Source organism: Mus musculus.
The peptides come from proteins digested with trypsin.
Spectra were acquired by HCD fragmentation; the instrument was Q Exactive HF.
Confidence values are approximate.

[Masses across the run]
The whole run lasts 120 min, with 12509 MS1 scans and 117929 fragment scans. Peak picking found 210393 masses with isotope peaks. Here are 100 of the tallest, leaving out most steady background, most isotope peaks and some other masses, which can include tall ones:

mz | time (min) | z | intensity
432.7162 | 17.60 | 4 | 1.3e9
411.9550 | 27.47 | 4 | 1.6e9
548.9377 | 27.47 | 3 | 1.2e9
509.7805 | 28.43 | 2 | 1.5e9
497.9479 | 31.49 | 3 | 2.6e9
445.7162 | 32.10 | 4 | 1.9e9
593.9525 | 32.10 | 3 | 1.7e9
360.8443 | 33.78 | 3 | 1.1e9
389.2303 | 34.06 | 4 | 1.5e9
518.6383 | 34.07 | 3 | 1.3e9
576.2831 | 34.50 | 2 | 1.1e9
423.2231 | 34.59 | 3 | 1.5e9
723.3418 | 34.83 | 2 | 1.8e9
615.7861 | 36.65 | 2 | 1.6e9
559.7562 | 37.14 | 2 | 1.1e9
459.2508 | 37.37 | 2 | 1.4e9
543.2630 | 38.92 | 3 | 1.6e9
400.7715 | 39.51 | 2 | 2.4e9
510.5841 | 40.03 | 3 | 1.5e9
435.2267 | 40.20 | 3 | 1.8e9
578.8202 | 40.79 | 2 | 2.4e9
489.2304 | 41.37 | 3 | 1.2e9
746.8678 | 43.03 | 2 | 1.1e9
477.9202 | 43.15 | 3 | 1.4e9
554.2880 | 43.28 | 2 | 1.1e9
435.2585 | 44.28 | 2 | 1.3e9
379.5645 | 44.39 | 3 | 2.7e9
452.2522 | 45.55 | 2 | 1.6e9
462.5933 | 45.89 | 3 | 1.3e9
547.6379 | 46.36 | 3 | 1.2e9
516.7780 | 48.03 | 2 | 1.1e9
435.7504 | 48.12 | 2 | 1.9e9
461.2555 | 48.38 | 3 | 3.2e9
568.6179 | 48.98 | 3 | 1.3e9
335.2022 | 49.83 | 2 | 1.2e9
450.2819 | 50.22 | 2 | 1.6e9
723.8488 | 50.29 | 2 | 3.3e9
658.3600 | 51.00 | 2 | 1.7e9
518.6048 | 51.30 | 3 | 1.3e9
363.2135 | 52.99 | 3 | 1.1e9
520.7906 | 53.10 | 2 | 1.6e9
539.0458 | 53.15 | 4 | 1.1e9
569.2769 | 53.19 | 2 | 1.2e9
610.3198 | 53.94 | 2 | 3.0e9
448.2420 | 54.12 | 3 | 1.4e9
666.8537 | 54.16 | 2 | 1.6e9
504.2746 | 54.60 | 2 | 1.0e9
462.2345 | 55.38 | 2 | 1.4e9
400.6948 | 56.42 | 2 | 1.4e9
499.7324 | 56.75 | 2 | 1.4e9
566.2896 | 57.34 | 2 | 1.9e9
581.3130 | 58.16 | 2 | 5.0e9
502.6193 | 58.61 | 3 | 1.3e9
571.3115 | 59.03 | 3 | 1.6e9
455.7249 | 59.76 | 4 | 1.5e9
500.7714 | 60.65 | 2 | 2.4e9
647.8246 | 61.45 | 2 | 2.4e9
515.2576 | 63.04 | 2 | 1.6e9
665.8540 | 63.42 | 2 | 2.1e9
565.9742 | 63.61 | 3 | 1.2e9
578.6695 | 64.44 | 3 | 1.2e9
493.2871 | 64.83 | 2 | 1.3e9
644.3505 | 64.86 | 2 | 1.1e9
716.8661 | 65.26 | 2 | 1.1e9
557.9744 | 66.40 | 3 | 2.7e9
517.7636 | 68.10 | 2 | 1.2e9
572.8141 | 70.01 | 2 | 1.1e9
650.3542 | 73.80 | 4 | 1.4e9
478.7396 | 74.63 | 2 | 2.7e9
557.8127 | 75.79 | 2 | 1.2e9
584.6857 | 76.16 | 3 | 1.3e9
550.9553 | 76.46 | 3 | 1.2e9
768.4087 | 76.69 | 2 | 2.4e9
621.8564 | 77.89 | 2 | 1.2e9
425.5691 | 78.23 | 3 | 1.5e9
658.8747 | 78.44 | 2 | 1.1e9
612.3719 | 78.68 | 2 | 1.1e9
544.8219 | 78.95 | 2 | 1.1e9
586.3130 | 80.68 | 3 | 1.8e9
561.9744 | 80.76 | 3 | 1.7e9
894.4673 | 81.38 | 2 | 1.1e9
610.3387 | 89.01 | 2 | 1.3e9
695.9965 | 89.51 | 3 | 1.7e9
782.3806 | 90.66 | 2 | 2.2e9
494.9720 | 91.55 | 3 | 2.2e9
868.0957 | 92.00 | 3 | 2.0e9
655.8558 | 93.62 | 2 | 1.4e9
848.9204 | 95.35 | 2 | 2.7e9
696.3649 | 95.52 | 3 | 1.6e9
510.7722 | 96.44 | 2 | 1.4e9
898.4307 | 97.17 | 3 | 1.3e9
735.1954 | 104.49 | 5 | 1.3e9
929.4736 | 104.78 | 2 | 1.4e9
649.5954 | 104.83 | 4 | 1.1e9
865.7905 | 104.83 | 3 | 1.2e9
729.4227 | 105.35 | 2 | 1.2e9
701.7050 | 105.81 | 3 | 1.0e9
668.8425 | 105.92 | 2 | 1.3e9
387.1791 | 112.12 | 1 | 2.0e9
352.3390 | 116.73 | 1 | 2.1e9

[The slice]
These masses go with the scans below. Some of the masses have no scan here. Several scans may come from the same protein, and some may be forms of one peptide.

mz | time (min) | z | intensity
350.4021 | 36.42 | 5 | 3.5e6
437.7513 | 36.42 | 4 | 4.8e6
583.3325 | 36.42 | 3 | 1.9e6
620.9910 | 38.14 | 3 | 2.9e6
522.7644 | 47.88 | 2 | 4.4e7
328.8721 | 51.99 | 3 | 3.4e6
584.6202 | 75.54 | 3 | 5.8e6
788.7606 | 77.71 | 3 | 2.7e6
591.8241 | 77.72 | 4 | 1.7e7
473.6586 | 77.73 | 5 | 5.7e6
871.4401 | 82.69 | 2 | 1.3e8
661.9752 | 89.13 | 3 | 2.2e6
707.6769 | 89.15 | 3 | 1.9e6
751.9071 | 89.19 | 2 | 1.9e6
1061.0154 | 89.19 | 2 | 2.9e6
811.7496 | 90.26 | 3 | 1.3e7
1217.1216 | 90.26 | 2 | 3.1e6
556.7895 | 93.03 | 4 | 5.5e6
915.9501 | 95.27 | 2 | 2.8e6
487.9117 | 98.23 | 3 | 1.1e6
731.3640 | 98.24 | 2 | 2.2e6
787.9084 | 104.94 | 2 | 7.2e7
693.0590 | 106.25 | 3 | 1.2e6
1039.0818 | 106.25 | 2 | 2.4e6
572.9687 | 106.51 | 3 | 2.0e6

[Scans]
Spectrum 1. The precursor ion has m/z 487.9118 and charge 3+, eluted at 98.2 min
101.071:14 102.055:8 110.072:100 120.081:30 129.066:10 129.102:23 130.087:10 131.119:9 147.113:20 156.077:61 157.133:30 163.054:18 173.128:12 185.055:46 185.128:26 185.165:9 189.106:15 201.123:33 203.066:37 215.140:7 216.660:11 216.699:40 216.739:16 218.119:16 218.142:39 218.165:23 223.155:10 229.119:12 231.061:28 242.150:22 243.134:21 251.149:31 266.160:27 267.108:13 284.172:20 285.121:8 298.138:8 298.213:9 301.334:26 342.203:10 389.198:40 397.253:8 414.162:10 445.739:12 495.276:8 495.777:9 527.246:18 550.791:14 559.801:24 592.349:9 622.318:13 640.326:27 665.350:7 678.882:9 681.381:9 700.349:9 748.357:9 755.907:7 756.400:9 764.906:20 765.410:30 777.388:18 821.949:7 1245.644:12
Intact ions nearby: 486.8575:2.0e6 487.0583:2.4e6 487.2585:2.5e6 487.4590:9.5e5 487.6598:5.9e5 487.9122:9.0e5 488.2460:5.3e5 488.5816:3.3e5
Top candidate: DDLEVIHLIEEH - 99%
What each peak is: Imm-E (102.06) | Imm-H (110.07) | y1 (156.08) | a2 (203.07) | b2 (231.06) | y2-H2O (267.11) | y2 (285.12) | internal LEV (342.20) | y6²⁺ (389.20) | y3 (414.16) | y7²⁺ (445.74) | y8²⁺ (495.28) | y8²⁺+i (495.78) | y4 (527.25) | y9-H2O²⁺ (550.79) | y9²⁺ (559.80) | y5-H2O (622.32) | y5 (640.33) | y6 (777.39)

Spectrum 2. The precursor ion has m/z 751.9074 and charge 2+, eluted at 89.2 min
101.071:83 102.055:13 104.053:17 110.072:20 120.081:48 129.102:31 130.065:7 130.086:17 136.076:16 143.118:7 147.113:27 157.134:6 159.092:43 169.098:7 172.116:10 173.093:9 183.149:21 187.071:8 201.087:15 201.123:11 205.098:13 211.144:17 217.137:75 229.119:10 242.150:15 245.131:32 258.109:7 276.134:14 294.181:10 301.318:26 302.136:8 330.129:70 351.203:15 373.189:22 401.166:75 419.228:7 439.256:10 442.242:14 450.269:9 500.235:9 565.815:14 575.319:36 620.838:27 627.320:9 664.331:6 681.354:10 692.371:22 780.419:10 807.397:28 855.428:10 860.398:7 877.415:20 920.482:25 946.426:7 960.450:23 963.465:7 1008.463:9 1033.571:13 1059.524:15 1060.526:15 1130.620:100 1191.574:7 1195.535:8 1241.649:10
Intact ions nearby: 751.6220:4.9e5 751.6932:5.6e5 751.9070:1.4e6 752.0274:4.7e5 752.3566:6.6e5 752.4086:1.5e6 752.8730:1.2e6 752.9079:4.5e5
Top candidate: MLQPLLDNQVGFK - 99%
What each peak is: Imm-Q (101.07) | Imm-M (104.05) | Imm-F (120.08) | y1-H2O (129.10) | y1-NH3 (130.09) | y1 (147.11) | a2 (217.14) | b2 (245.13) | y2 (294.18) | y3 (351.20) | b3 (373.19) | internal PLLD (439.26) | y4 (450.27) | y10²⁺ (565.82) | y11-H2O²⁺ (620.84) | internal PLLDNQ (681.35) | y6 (692.37) | y7 (807.40) | y8 (920.48) | y9 (1033.57) | y10 (1130.62) | y11-NH3 (1241.65)

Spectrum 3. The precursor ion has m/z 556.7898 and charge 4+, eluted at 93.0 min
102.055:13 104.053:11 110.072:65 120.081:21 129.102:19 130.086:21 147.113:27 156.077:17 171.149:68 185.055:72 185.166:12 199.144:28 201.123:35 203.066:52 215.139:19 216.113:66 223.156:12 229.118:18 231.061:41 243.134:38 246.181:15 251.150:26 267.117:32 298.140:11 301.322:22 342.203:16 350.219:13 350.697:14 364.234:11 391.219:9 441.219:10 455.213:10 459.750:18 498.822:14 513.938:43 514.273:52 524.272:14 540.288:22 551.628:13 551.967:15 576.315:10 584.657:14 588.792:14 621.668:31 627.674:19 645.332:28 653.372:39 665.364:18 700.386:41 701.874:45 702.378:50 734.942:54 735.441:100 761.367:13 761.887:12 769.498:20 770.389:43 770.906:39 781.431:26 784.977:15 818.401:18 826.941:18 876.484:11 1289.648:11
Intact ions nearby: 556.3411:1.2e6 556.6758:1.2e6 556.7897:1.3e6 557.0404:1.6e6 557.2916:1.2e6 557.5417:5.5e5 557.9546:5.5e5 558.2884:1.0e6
Against scan 1, the neutral mass is about 762.42 Da heavier. The peaks in common include scan 1's b2 and y1. Moved by the same mass, divided by the ion's charge: scan 1's y4 to 1289.65 (y10 here), y7²⁺ to 826.94 (y13²⁺ here), y8²⁺ to 876.48 (y14²⁺ here).
Top candidate: DDLEVIHLIEEHQLVREH - 99%
What each peak is: Imm-E (102.06) | Imm-H (110.07) | y1 (156.08) | a2 (203.07) | b2 (231.06) | internal LEV (342.20) | internal VIH (350.22) | internal IHL (364.23) | y6²⁺ (391.22) | y3 (441.22) | y7²⁺ (459.75) | y12³⁺ (513.94) | y12³⁺+i (514.27) | y8²⁺ (524.27) | y4 (540.29) | y13³⁺ (551.63) | y13³⁺+i (551.97) | y14³⁺ (584.66) | y9²⁺ (588.79) | y15³⁺ (627.67) | y10²⁺ (645.33) | y5 (653.37) | y16³⁺ (665.36) | y11²⁺ (701.87) | y11²⁺+i (702.38) | y12-NH3²⁺ (761.89) | y6 (781.43) | y13²⁺ (826.94) | y14²⁺ (876.48) | y10 (1289.65)

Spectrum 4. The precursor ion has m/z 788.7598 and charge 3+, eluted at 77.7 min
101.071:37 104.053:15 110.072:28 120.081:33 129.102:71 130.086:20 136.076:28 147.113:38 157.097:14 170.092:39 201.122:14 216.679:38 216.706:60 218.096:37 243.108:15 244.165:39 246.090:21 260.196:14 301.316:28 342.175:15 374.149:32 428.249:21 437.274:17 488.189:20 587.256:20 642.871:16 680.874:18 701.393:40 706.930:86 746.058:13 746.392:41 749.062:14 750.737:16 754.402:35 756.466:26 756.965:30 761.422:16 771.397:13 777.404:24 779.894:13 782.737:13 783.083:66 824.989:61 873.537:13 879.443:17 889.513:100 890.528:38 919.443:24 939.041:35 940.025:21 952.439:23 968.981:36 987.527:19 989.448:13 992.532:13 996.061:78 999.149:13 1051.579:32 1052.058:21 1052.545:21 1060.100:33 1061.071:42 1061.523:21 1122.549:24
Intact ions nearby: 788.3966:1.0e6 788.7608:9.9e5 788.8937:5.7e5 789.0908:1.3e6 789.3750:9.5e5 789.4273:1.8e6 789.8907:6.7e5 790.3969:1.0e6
Top candidate: NMQNVEHVPLTLDRAMRLVK - 90%
What each peak is: Imm-Q (101.07) | Imm-M (104.05) | Imm-H (110.07) | y1-H2O (129.10) | y1-NH3 (130.09) | y1 (147.11) | a2 (218.10) | internal QN (243.11) | b2 (246.09) | internal QNV (342.18) | b3 (374.15) | y7²⁺ (437.27) | b4 (488.19) | b5 (587.26) | y12²⁺ (706.93) | y13²⁺ (756.47) | y13²⁺+i (756.97) | prec-NH3³⁺ (783.08) | y14²⁺ (824.99) | y7 (873.54) | y15²⁺ (889.51) | y16²⁺ (939.04) | b8 (952.44) | y17²⁺ (996.06) | y18-NH3²⁺ (1051.58) | y18²⁺ (1060.10)

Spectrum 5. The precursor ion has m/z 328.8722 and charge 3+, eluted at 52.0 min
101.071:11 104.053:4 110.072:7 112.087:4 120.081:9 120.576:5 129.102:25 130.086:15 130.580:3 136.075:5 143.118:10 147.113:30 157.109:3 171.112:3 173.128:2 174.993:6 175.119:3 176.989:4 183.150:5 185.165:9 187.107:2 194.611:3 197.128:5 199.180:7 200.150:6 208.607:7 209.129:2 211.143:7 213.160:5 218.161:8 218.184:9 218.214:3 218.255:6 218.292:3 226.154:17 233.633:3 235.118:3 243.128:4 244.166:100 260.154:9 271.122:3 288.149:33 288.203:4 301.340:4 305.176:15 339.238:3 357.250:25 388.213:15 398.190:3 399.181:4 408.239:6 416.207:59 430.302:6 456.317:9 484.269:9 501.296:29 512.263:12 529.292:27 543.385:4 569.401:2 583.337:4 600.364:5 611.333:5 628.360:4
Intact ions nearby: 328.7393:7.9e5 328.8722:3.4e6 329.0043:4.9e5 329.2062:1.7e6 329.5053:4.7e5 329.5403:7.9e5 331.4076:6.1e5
Top candidate: RMQLVLPK - 99%
What each peak is: Imm-Q (101.07) | Imm-M (104.05) | Imm-R-NH3 (112.09) | y1-H2O (129.10) | y1-NH3 (130.09) | y1 (147.11) | internal LP-CO (183.15) | internal LV-CO (185.17) | b3²⁺ (208.61) | internal LP (211.14) | internal LV (213.16) | y2-H2O (226.15) | y2 (244.17) | a2 (260.15) | b2-NH3 (271.12) | b2 (288.15) | y3-H2O (339.24) | y3 (357.25) | a3 (388.21) | b3-NH3 (399.18) | b3 (416.21) | y4 (456.32) | a4 (501.30) | b4-NH3 (512.26) | b4 (529.29) | y5 (569.40) | a5 (600.36) | b5-NH3 (611.33) | b5 (628.36)

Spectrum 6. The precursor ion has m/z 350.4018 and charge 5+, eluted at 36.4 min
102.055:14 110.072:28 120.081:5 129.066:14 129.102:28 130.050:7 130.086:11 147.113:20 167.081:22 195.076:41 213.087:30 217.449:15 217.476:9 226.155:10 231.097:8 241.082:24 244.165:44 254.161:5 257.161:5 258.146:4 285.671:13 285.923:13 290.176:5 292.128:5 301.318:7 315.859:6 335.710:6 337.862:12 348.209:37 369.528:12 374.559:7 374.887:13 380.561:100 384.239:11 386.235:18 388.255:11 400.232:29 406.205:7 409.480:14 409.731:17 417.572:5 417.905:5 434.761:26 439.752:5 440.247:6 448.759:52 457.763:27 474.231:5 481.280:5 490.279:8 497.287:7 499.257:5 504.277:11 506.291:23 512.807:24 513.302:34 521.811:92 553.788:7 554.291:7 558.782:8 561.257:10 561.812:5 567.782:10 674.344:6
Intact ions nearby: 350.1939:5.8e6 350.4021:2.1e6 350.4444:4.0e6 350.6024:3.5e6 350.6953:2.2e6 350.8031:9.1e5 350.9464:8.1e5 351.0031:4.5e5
Top candidate: ITRSESLHVSHILQK - 90%
What each peak is: Imm-E (102.06) | Imm-H (110.07) | y1-H2O (129.10) | y1-NH3 (130.09) | y1 (147.11) | y2-H2O (257.16) | y2-NH3 (258.15) | y3 (388.26) | y8²⁺ (481.28) | b6 (674.34)

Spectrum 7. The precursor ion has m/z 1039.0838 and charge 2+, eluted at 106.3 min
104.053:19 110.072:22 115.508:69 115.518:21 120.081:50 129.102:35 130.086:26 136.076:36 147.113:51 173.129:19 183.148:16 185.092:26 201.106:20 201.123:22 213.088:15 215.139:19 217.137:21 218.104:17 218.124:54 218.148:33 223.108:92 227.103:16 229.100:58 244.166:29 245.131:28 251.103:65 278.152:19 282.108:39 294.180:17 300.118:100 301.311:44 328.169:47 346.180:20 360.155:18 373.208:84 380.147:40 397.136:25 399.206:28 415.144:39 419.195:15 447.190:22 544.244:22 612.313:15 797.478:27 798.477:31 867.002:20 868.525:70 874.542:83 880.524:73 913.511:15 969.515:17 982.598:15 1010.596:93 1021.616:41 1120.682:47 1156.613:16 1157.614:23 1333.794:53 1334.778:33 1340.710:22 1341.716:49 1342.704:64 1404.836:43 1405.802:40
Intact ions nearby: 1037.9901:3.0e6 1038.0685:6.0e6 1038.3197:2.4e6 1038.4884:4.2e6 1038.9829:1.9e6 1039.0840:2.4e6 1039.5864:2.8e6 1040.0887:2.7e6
Top candidate: MLTPMVAGGVVFPGLFLLSK - 90%
What each peak is: Imm-M (104.05) | Imm-F (120.08) | y1-H2O (129.10) | y1-NH3 (130.09) | y1 (147.11) | a2 (217.14) | b2 (245.13) | b3-H2O (328.17) | b3 (346.18) | internal PMVA (399.21) | y8 (874.54) | y9 (1021.62) | y10 (1120.68) | y13 (1333.79) | y14 (1404.84)

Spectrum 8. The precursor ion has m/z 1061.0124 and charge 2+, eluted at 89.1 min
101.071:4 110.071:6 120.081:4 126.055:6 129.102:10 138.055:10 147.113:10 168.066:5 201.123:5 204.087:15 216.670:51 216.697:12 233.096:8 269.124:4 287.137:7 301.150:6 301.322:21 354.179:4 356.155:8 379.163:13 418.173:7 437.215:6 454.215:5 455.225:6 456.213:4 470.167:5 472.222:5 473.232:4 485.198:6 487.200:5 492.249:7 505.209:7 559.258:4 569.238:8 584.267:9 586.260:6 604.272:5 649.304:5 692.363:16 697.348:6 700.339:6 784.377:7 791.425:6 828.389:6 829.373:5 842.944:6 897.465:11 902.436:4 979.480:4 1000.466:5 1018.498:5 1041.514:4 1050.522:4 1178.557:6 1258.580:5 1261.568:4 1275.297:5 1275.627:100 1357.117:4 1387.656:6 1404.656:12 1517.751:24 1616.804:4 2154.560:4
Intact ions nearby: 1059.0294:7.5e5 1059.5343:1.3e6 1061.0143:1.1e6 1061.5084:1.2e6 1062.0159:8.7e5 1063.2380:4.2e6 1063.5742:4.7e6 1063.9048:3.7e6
Top candidate: MTANSVLEPGNSEVSLICEK - 99%
What each peak is: y1-H2O (129.10) | y1 (147.11) | internal SL (201.12) | b2 (233.10) | internal PGN (269.12) | internal NSV (301.15) | internal PGNS (356.16) | y3 (379.16) | b4 (418.17) | internal PGNSE (485.20) | b5-H2O (487.20) | y4 (492.25) | b5 (505.21) | internal PGNSEV (584.27) | b6-H2O (586.26) | b6 (604.27) | y6 (692.36) | b7-NH3 (700.34) | y7 (791.43) | b8-H2O (828.39) | b8-NH3 (829.37) | b10 (1000.47) | y11 (1178.56) | y12-NH3 (1258.58) | y12 (1275.63) | y13-NH3 (1387.66) | y13 (1404.66) | y14 (1517.75) | y15 (1616.80)

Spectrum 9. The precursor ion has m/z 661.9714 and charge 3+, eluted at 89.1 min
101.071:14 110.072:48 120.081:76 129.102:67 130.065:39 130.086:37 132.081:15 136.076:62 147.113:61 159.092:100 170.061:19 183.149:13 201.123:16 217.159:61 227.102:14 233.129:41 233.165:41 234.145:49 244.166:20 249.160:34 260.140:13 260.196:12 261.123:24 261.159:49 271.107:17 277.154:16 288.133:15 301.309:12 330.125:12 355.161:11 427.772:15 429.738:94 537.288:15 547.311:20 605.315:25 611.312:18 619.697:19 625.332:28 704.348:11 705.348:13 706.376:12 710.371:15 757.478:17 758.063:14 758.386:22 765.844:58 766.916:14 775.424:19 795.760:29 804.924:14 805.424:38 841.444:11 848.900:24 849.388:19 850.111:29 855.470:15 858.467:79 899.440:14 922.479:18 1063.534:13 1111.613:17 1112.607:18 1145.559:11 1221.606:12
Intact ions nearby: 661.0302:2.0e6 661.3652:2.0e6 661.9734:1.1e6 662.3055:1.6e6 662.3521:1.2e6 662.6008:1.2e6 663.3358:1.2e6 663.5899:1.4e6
Top candidate: WTSSDWTFDPRELESK - 90%
What each peak is: Imm-F (120.08) | y1-H2O (129.10) | y1-NH3 (130.09) | y1 (147.11) | Imm-W (159.09) | y2 (234.15) | a2 (260.14) | b2 (288.13) | y7²⁺ (429.74) | y5 (605.32) | y10²⁺ (611.31) | internal PRELE (625.33) | y11²⁺ (704.35) | y7-NH3 (841.44) | y14²⁺ (848.90) | y7 (858.47) | y10 (1221.61)

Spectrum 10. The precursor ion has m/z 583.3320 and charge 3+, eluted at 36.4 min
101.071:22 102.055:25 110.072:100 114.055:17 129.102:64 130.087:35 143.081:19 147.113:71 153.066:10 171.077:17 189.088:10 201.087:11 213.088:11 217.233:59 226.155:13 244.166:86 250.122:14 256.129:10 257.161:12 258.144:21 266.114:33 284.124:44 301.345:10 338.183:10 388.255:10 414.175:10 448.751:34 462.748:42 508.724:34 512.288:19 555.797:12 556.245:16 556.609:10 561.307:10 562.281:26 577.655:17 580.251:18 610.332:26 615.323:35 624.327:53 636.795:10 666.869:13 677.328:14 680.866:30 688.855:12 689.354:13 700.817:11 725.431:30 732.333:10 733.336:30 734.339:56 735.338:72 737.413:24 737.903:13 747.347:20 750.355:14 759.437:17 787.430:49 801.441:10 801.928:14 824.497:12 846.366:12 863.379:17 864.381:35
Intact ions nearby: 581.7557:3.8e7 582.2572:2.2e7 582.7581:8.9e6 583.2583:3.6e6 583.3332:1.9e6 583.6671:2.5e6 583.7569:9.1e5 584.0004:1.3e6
Top candidate: ITRSESLHVSHILQK - 99%
What each peak is: Imm-Q (101.07) | Imm-E (102.06) | Imm-H (110.07) | y1-H2O (129.10) | y1-NH3 (130.09) | y1 (147.11) | y2-H2O (257.16) | y2-NH3 (258.14) | internal SLH (338.18) | y3 (388.26) | b8²⁺ (462.75) | b9²⁺ (512.29) | b10²⁺ (555.80) | prec-NH3³⁺ (577.66) | b11-H2O²⁺ (615.32) | b11²⁺ (624.33) | b12²⁺ (680.87) | y6 (725.43) | b13²⁺ (737.41) | a7 (759.44) | b7 (787.43) | b14²⁺ (801.44) | y7 (824.50)

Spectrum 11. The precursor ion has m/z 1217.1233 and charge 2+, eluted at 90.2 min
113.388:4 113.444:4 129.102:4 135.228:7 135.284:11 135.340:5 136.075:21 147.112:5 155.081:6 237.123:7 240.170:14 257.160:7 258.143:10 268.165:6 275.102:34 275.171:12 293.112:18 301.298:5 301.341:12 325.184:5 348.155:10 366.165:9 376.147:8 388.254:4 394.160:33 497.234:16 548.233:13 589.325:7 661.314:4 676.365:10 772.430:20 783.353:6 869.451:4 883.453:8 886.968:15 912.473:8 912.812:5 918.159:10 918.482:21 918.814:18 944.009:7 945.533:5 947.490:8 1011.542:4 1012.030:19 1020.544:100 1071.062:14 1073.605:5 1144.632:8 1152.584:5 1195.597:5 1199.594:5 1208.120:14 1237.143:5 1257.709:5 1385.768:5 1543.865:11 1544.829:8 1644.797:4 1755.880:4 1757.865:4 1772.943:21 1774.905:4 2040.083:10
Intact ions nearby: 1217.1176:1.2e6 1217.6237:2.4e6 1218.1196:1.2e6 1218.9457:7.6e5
Top candidate: [Acetyl]-SYTPGIGGDSAQLAQRISSNIQK - 99%
What each peak is: y1-H2O (129.10) | Imm-Y (136.08) | y1 (147.11) | internal PG (155.08) | y2-H2O (257.16) | y2-NH3 (258.14) | internal PGI (268.17) | b2-H2O (275.10) | y2 (275.17) | b2 (293.11) | internal PGIG (325.18) | a3 (366.17) | b3-H2O (376.15) | y3 (388.25) | b3 (394.16) | internal PGIGGD (497.23) | b5 (548.23) | y5 (589.33) | b6 (661.31) | y6 (676.37) | y14²⁺ (772.43) | y17²⁺ (886.97) | y8 (945.53) | y20-H2O²⁺ (1011.54) | y20-NH3²⁺ (1012.03) | y20²⁺ (1020.54) | y21²⁺ (1071.06) | y9 (1073.61) | y10 (1144.63) | y22²⁺ (1152.58) | prec-H2O²⁺ (1208.12) | y11 (1257.71) | y12 (1385.77) | y14 (1543.87) | b16 (1644.80) | y17-NH3 (1755.88) | b17 (1757.87) | y17 (1772.94) | y20 (2040.08)

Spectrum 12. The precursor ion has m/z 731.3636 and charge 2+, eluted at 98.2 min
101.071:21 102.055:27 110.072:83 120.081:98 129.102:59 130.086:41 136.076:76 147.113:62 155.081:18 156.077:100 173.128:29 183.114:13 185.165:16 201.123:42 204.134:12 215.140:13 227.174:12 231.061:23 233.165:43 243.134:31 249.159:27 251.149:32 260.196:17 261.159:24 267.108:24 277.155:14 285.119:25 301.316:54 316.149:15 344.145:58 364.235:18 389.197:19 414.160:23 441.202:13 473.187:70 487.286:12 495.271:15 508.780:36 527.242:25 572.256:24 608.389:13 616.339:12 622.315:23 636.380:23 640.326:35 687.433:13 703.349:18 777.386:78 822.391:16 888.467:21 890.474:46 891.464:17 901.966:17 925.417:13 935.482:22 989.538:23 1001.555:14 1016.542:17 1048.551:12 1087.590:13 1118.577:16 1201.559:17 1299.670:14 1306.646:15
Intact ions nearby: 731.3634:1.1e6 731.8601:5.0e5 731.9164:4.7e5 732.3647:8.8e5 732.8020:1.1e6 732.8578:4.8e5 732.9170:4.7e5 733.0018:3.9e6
The same neutral mass as scan 1, at another charge and at about the same time. The peaks in common include scan 1's y1, y2, y3, y4, y5, y6, y6²⁺ and y8²⁺.
Top candidate: DDLEVIHLIEEH - 99%
What each peak is: Imm-E (102.06) | Imm-H (110.07) | y1 (156.08) | internal LE-CO (215.14) | internal LI (227.17) | b2 (231.06) | internal LE (243.13) | internal IH (251.15) | y2-H2O (267.11) | y2 (285.12) | a3 (316.15) | b3 (344.15) | internal IHL (364.24) | y6²⁺ (389.20) | y3 (414.16) | b4 (473.19) | y8²⁺ (495.27) | y4 (527.24) | b5 (572.26) | y10²⁺ (616.34) | y5-H2O (622.32) | y5 (640.33) | y6 (777.39) | b7 (822.39) | y7 (890.47) | b8 (935.48) | y8 (989.54) | b9 (1048.55) | y9 (1118.58) | b11 (1306.65)

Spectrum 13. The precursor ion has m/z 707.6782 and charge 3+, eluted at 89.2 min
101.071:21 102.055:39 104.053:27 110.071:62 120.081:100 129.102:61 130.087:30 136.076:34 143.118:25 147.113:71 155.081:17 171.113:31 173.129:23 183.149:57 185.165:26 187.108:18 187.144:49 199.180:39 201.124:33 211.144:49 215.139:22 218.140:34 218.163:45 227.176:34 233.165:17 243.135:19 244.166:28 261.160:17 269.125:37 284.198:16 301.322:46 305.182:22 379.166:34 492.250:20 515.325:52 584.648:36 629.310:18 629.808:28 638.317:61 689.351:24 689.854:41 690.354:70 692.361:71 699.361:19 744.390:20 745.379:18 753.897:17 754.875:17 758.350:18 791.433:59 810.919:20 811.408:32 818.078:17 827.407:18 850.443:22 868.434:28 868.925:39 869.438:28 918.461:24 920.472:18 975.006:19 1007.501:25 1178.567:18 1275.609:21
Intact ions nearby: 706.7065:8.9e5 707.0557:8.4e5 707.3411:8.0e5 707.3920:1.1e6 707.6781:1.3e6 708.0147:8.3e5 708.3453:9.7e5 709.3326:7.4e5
The same neutral mass as scan 8, in a different charge state and at about the same time. Shared peaks include that scan's y1, y3, y4, y6, y7, y11 and y12.
Top candidate: MTANSVLEPGNSEVSLICEK - 90%
What each peak is: Imm-E (102.06) | Imm-M (104.05) | y1-H2O (129.10) | y1-NH3 (130.09) | y1 (147.11) | internal PGN (269.13) | y3 (379.17) | y4 (492.25) | y12-H2O²⁺ (629.31) | y12-NH3²⁺ (629.81) | y12²⁺ (638.32) | y6 (692.36) | b7-H2O (699.36) | y7 (791.43) | y8 (920.47) | y9 (1007.50) | y11 (1178.57) | y12 (1275.61)

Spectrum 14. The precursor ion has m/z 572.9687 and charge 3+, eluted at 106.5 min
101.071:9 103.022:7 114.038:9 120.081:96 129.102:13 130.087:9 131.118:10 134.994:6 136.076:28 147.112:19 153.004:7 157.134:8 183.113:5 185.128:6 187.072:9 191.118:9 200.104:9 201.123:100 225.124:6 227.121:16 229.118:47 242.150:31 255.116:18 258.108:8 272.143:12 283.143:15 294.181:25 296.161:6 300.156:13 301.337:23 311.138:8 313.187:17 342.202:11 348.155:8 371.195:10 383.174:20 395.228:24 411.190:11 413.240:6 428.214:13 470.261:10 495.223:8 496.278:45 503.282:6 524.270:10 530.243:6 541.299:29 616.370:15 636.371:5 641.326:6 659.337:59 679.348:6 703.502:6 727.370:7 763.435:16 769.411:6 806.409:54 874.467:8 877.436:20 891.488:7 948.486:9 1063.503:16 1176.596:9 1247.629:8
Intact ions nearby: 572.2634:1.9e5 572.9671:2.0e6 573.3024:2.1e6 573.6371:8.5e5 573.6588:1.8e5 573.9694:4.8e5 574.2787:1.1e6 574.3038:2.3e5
Top candidate: DILQALDAAFYTTFK - 99%
What each peak is: Imm-Q (101.07) | Imm-F (120.08) | y1-H2O (129.10) | y1-NH3 (130.09) | Imm-Y (136.08) | y1 (147.11) | internal AL-CO (157.13) | internal AL (185.13) | internal DA (187.07) | internal QA (200.10) | a2 (201.12) | b2 (229.12) | internal LQ (242.15) | internal DAA (258.11) | internal FY-CO (283.14) | y2 (294.18) | internal ALD (300.16) | internal FY (311.14) | internal LQA (313.19) | b3 (342.20) | internal ALDA (371.20) | y3 (395.23) | internal QALD (428.21) | b4 (470.26) | y4 (496.28) | b5-NH3 (524.27) | b5 (541.30) | b6-H2O (636.37) | y5-H2O (641.33) | y5 (659.34) | y12-H2O²⁺ (679.35) | b7 (769.41) | y6 (806.41) | y7 (877.44) | y8 (948.49) | y9 (1063.50) | y10 (1176.60) | y11 (1247.63)

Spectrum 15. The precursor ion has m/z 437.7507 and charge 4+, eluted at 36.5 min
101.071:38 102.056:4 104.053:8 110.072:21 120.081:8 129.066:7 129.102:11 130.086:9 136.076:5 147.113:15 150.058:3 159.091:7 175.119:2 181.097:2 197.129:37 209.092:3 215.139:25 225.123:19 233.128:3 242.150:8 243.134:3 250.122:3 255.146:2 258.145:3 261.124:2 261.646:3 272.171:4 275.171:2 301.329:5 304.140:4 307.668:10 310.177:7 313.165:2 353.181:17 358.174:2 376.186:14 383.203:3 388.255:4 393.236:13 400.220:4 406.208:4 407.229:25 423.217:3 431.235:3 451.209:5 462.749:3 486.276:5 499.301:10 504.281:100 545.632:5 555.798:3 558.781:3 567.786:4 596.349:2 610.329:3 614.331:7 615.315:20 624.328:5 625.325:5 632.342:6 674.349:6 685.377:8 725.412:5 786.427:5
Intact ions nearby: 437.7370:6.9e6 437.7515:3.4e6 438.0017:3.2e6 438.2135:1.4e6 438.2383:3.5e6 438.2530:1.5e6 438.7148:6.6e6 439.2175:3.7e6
Same neutral mass as scan 10, at another charge and at about the same time. Shared peaks include scan 10's b8²⁺, b10²⁺, b11²⁺, y1 and y3.
Top candidate: ITRSESLHVSHILQK - 99%
What each peak is: Imm-Q (101.07) | Imm-E (102.06) | Imm-H (110.07) | y1-H2O (129.10) | y1-NH3 (130.09) | y1 (147.11) | b2-H2O (197.13) | b2 (215.14) | y2-NH3 (258.15) | y2 (275.17) | y3 (388.26) | b8²⁺ (462.75) | y14³⁺ (545.63) | b10²⁺ (555.80) | b11²⁺ (624.33) | b6 (674.35)
Probably co-isolated: RVHMTWVQPR (3+), giving y1 (175.12) | y2 (272.17) | b3 (393.24) | y4 (499.30) | b5 (625.33) | y5 (685.38) | y6 (786.43)

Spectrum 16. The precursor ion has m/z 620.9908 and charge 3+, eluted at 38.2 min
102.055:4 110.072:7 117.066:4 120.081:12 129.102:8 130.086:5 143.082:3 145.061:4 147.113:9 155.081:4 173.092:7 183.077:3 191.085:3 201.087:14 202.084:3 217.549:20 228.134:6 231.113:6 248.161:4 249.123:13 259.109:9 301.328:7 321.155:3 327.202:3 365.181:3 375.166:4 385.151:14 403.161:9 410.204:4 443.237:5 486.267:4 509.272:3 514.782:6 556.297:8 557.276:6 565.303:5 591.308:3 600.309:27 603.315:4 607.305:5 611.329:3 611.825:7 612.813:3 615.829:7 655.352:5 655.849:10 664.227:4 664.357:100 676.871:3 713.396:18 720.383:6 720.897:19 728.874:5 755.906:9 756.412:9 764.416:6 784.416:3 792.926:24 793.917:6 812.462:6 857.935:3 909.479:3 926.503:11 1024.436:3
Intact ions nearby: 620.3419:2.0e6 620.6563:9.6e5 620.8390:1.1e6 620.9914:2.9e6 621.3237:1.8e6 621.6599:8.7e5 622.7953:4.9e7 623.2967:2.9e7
Top candidate: EFGSLPTTPSEQRQRK - 99%
What each peak is: a1 (102.06) | internal GS-CO (117.07) | Imm-F (120.08) | y1-H2O (129.10) | y1-NH3 (130.09) | internal GS (145.06) | y1 (147.11) | a2 (249.12) | b2-H2O (259.11) | b4-H2O (403.16) | y8²⁺ (514.78) | y9-H2O²⁺ (556.30) | y9²⁺ (565.30) | y10²⁺ (615.83) | y11-H2O²⁺ (655.35) | y11-NH3²⁺ (655.85) | y11²⁺ (664.36) | y12²⁺ (720.90) | y13-NH3²⁺ (755.91) | y13-NH3²⁺+i (756.41) | y13²⁺ (764.42) | y14-NH3²⁺ (784.42) | y14²⁺ (792.93) | b15²⁺ (857.94)

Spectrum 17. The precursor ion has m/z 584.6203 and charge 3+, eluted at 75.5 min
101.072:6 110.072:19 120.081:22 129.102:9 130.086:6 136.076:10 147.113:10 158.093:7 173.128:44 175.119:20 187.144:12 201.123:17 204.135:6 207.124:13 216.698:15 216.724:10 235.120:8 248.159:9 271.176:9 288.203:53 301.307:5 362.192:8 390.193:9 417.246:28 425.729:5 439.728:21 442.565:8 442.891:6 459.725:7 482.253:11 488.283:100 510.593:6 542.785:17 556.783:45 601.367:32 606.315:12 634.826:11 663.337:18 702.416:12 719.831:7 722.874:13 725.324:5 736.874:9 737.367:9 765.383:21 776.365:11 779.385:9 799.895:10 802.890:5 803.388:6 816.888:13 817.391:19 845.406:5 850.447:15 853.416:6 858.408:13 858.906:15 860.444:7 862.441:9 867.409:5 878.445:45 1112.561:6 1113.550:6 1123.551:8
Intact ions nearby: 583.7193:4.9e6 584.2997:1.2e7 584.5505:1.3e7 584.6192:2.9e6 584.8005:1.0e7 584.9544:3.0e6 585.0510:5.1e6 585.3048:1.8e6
Top candidate: TVIGCSGFHGDCLTLTK - 90%
What each peak is: Imm-H (110.07) | Imm-F (120.08) | y1-H2O (129.10) | y1-NH3 (130.09) | y1 (147.11) | a2 (173.13) | b2 (201.12) | y2 (248.16) | y8²⁺ (425.73) | y14²⁺ (719.83) | y15²⁺ (776.37) | b16²⁺ (803.39) | y16-H2O²⁺ (816.89) | y16-NH3²⁺ (817.39) | y8 (850.45)

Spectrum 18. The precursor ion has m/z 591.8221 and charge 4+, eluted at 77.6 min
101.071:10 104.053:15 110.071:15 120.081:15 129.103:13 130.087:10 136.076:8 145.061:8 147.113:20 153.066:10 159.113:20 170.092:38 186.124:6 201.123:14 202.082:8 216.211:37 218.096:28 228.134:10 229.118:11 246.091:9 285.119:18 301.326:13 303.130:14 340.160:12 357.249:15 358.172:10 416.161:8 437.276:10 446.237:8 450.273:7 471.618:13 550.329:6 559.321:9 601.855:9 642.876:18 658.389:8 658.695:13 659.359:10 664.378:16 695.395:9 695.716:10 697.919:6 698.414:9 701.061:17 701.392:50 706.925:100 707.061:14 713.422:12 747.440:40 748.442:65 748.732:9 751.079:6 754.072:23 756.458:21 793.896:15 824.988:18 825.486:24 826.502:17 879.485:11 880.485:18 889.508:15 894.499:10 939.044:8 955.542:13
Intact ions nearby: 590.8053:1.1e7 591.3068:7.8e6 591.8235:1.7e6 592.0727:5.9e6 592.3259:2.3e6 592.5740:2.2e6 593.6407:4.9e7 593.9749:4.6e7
The same neutral mass as scan 4, in a different charge state and at about the same time. Recurring here: that scan's b2, y1, y7²⁺, y12²⁺, y13²⁺, y14²⁺, y15²⁺ and y16²⁺.
Top candidate: NMQNVEHVPLTLDRAMRLVK - 99%
What each peak is: Imm-Q (101.07) | Imm-M (104.05) | Imm-H (110.07) | y1-H2O (129.10) | y1-NH3 (130.09) | y1 (147.11) | a2 (218.10) | b2 (246.09) | y7²⁺ (437.28) | y12³⁺ (471.62) | y14³⁺ (550.33) | y10²⁺ (601.86) | y17³⁺ (664.38) | y12-H2O²⁺ (697.92) | y12-NH3²⁺ (698.41) | y12²⁺ (706.93) | y18³⁺ (707.06) | y13²⁺ (756.46) | y14²⁺ (824.99) | y14²⁺+i (825.49) | y15²⁺ (889.51) | y16²⁺ (939.04)
Probably co-isolated: GAVELENLPLK (2+), giving b3 (228.13) | y3 (357.25) | y6 (713.42) | y7 (826.50) | y8 (955.54)

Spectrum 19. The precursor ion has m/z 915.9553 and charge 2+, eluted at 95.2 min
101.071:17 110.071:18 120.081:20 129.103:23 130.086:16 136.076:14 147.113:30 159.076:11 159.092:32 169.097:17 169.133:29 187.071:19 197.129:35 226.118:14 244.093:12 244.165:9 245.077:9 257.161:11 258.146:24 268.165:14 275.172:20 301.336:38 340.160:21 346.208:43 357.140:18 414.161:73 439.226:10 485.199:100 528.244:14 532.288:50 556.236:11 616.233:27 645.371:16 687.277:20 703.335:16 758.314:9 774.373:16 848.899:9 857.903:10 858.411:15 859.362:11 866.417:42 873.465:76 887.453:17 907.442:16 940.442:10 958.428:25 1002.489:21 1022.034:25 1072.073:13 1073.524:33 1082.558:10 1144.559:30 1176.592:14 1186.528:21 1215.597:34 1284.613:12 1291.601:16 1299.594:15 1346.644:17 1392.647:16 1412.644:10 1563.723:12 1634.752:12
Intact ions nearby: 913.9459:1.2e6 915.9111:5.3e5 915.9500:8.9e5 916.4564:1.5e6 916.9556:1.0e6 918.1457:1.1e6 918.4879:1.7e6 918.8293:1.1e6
Top candidate: VPAGNTDCSLPMIWAQK - 90%
What each peak is: Imm-Q (101.07) | y1-H2O (129.10) | y1-NH3 (130.09) | y1 (147.11) | Imm-W (159.09) | internal PA (169.10) | a2 (169.13) | b2 (197.13) | internal PAG (226.12) | y2-H2O (257.16) | y2-NH3 (258.15) | b3 (268.17) | y2 (275.17) | internal PAGN (340.16) | y3 (346.21) | b5 (439.23) | y4 (532.29) | internal PAGNTD (556.24) | y5 (645.37) | b8 (758.31) | y16-NH3²⁺ (857.90) | y16-NH3²⁺+i (858.41) | y16²⁺ (866.42) | y7 (873.47) | prec-NH3²⁺ (907.44) | b10 (958.43) | y10 (1176.59) | b12 (1186.53) | y11 (1291.60) | b13 (1299.59) | y12 (1392.65) | y14 (1563.72) | y15 (1634.75)

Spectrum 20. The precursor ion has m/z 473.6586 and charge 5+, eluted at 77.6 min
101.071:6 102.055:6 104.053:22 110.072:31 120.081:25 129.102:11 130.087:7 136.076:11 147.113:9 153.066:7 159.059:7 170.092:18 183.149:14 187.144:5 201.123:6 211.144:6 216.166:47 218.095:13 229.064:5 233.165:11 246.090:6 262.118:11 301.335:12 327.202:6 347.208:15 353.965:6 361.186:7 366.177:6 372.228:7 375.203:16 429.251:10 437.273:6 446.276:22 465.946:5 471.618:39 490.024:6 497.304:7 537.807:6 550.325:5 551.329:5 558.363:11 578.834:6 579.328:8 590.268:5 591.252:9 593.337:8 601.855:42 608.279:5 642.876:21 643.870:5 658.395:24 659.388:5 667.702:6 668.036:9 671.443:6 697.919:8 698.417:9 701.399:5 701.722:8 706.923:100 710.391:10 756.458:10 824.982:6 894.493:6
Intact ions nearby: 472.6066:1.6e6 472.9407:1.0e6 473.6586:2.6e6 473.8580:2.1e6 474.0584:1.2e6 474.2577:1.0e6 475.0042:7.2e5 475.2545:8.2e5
Same neutral mass as scan 4, in a different charge state and at about the same time. Shared peaks include scan 4's b2, y1, y7²⁺, y12²⁺, y13²⁺ and y14²⁺.
Top candidate: NMQNVEHVPLTLDRAMRLVK - 99%
What each peak is: Imm-Q (101.07) | Imm-E (102.06) | Imm-M (104.05) | Imm-H (110.07) | y1-H2O (129.10) | y1-NH3 (130.09) | y1 (147.11) | internal PL-CO (183.15) | internal PL (211.14) | a2 (218.10) | b2-NH3 (229.06) | b2 (246.09) | internal VEH (366.18) | y7²⁺ (437.27) | y12³⁺ (471.62) | y14³⁺ (550.33) | y9²⁺ (551.33) | y15³⁺ (593.34) | y10²⁺ (601.86) | y11²⁺ (658.40) | y12-H2O²⁺ (697.92) | y12-NH3²⁺ (698.42) | y12²⁺ (706.92) | y13²⁺ (756.46) | y14²⁺ (824.98)

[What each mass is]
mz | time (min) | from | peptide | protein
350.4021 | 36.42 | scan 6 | ITRSESLHVSHILQK | Serpine2
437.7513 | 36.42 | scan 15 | ITRSESLHVSHILQK | Serpine2
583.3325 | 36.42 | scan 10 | ITRSESLHVSHILQK | Serpine2
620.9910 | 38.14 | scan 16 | EFGSLPTTPSEQRQRK | Stx7
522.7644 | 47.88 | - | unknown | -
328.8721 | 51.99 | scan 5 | RMQLVLPK | Serpine2
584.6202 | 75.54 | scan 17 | TVIGCSGFHGDCLTLTK | Psmb1
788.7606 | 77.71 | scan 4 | NMQNVEHVPLTLDRAMRLVK | Psmb1
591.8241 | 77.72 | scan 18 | NMQNVEHVPLTLDRAMRLVK | Psmb1
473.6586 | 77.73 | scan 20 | NMQNVEHVPLTLDRAMRLVK | Psmb1
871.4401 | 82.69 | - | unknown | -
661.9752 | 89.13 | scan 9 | WTSSDWTFDPRELESK | Kyat3
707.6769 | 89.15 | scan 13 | MTANSVLEPGNSEVSLICEK | RO60
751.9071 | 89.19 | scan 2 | MLQPLLDNQVGFK | Psmb1
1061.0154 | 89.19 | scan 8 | MTANSVLEPGNSEVSLICEK | RO60
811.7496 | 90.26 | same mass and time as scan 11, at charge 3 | [Acetyl]-SYTPGIGGDSAQLAQRISSNIQK | Stx7
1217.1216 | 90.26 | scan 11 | [Acetyl]-SYTPGIGGDSAQLAQRISSNIQK | Stx7
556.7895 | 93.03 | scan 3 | DDLEVIHLIEEHQLVREH | RO60
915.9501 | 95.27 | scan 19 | VPAGNTDCSLPMIWAQK | RO60
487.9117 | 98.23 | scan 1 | DDLEVIHLIEEH | RO60
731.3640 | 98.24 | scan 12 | DDLEVIHLIEEH | RO60
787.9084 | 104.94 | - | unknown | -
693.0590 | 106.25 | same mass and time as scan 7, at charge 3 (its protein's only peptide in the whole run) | MLTPMVAGGVVFPGLFLLSK | Tlcd3b (rests on one peptide)
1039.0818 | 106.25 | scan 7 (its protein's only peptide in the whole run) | MLTPMVAGGVVFPGLFLLSK | Tlcd3b (rests on one peptide)
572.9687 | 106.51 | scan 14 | DILQALDAAFYTTFK | RO60

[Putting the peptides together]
- Scans 1, 3, 8, 12, 13, 14 and 19: 5 peptides of RNA-binding protein Ro60 (RO60, O08848). These scans cover residues 240-257, 288-307, 348-362 and 440-456 of its 538 residues.
- Scans 2, 4, 17, 18 and 20: 3 peptides of Proteasome subunit beta type-1 (Psmb1, O09061). These scans cover residues 77-93 and 171-203 of its 240 residues.
- Scans 5, 6, 10 and 15: 2 peptides of Glia-derived nexin (Serpine2, Q07235). These scans cover residues 288-295 and 327-341 of its 397 residues.
- Scans 11 and 16: 2 peptides of Syntaxin-7 (Stx7, O70439). These scans cover residues 2-24 and 72-87 of its 261 residues.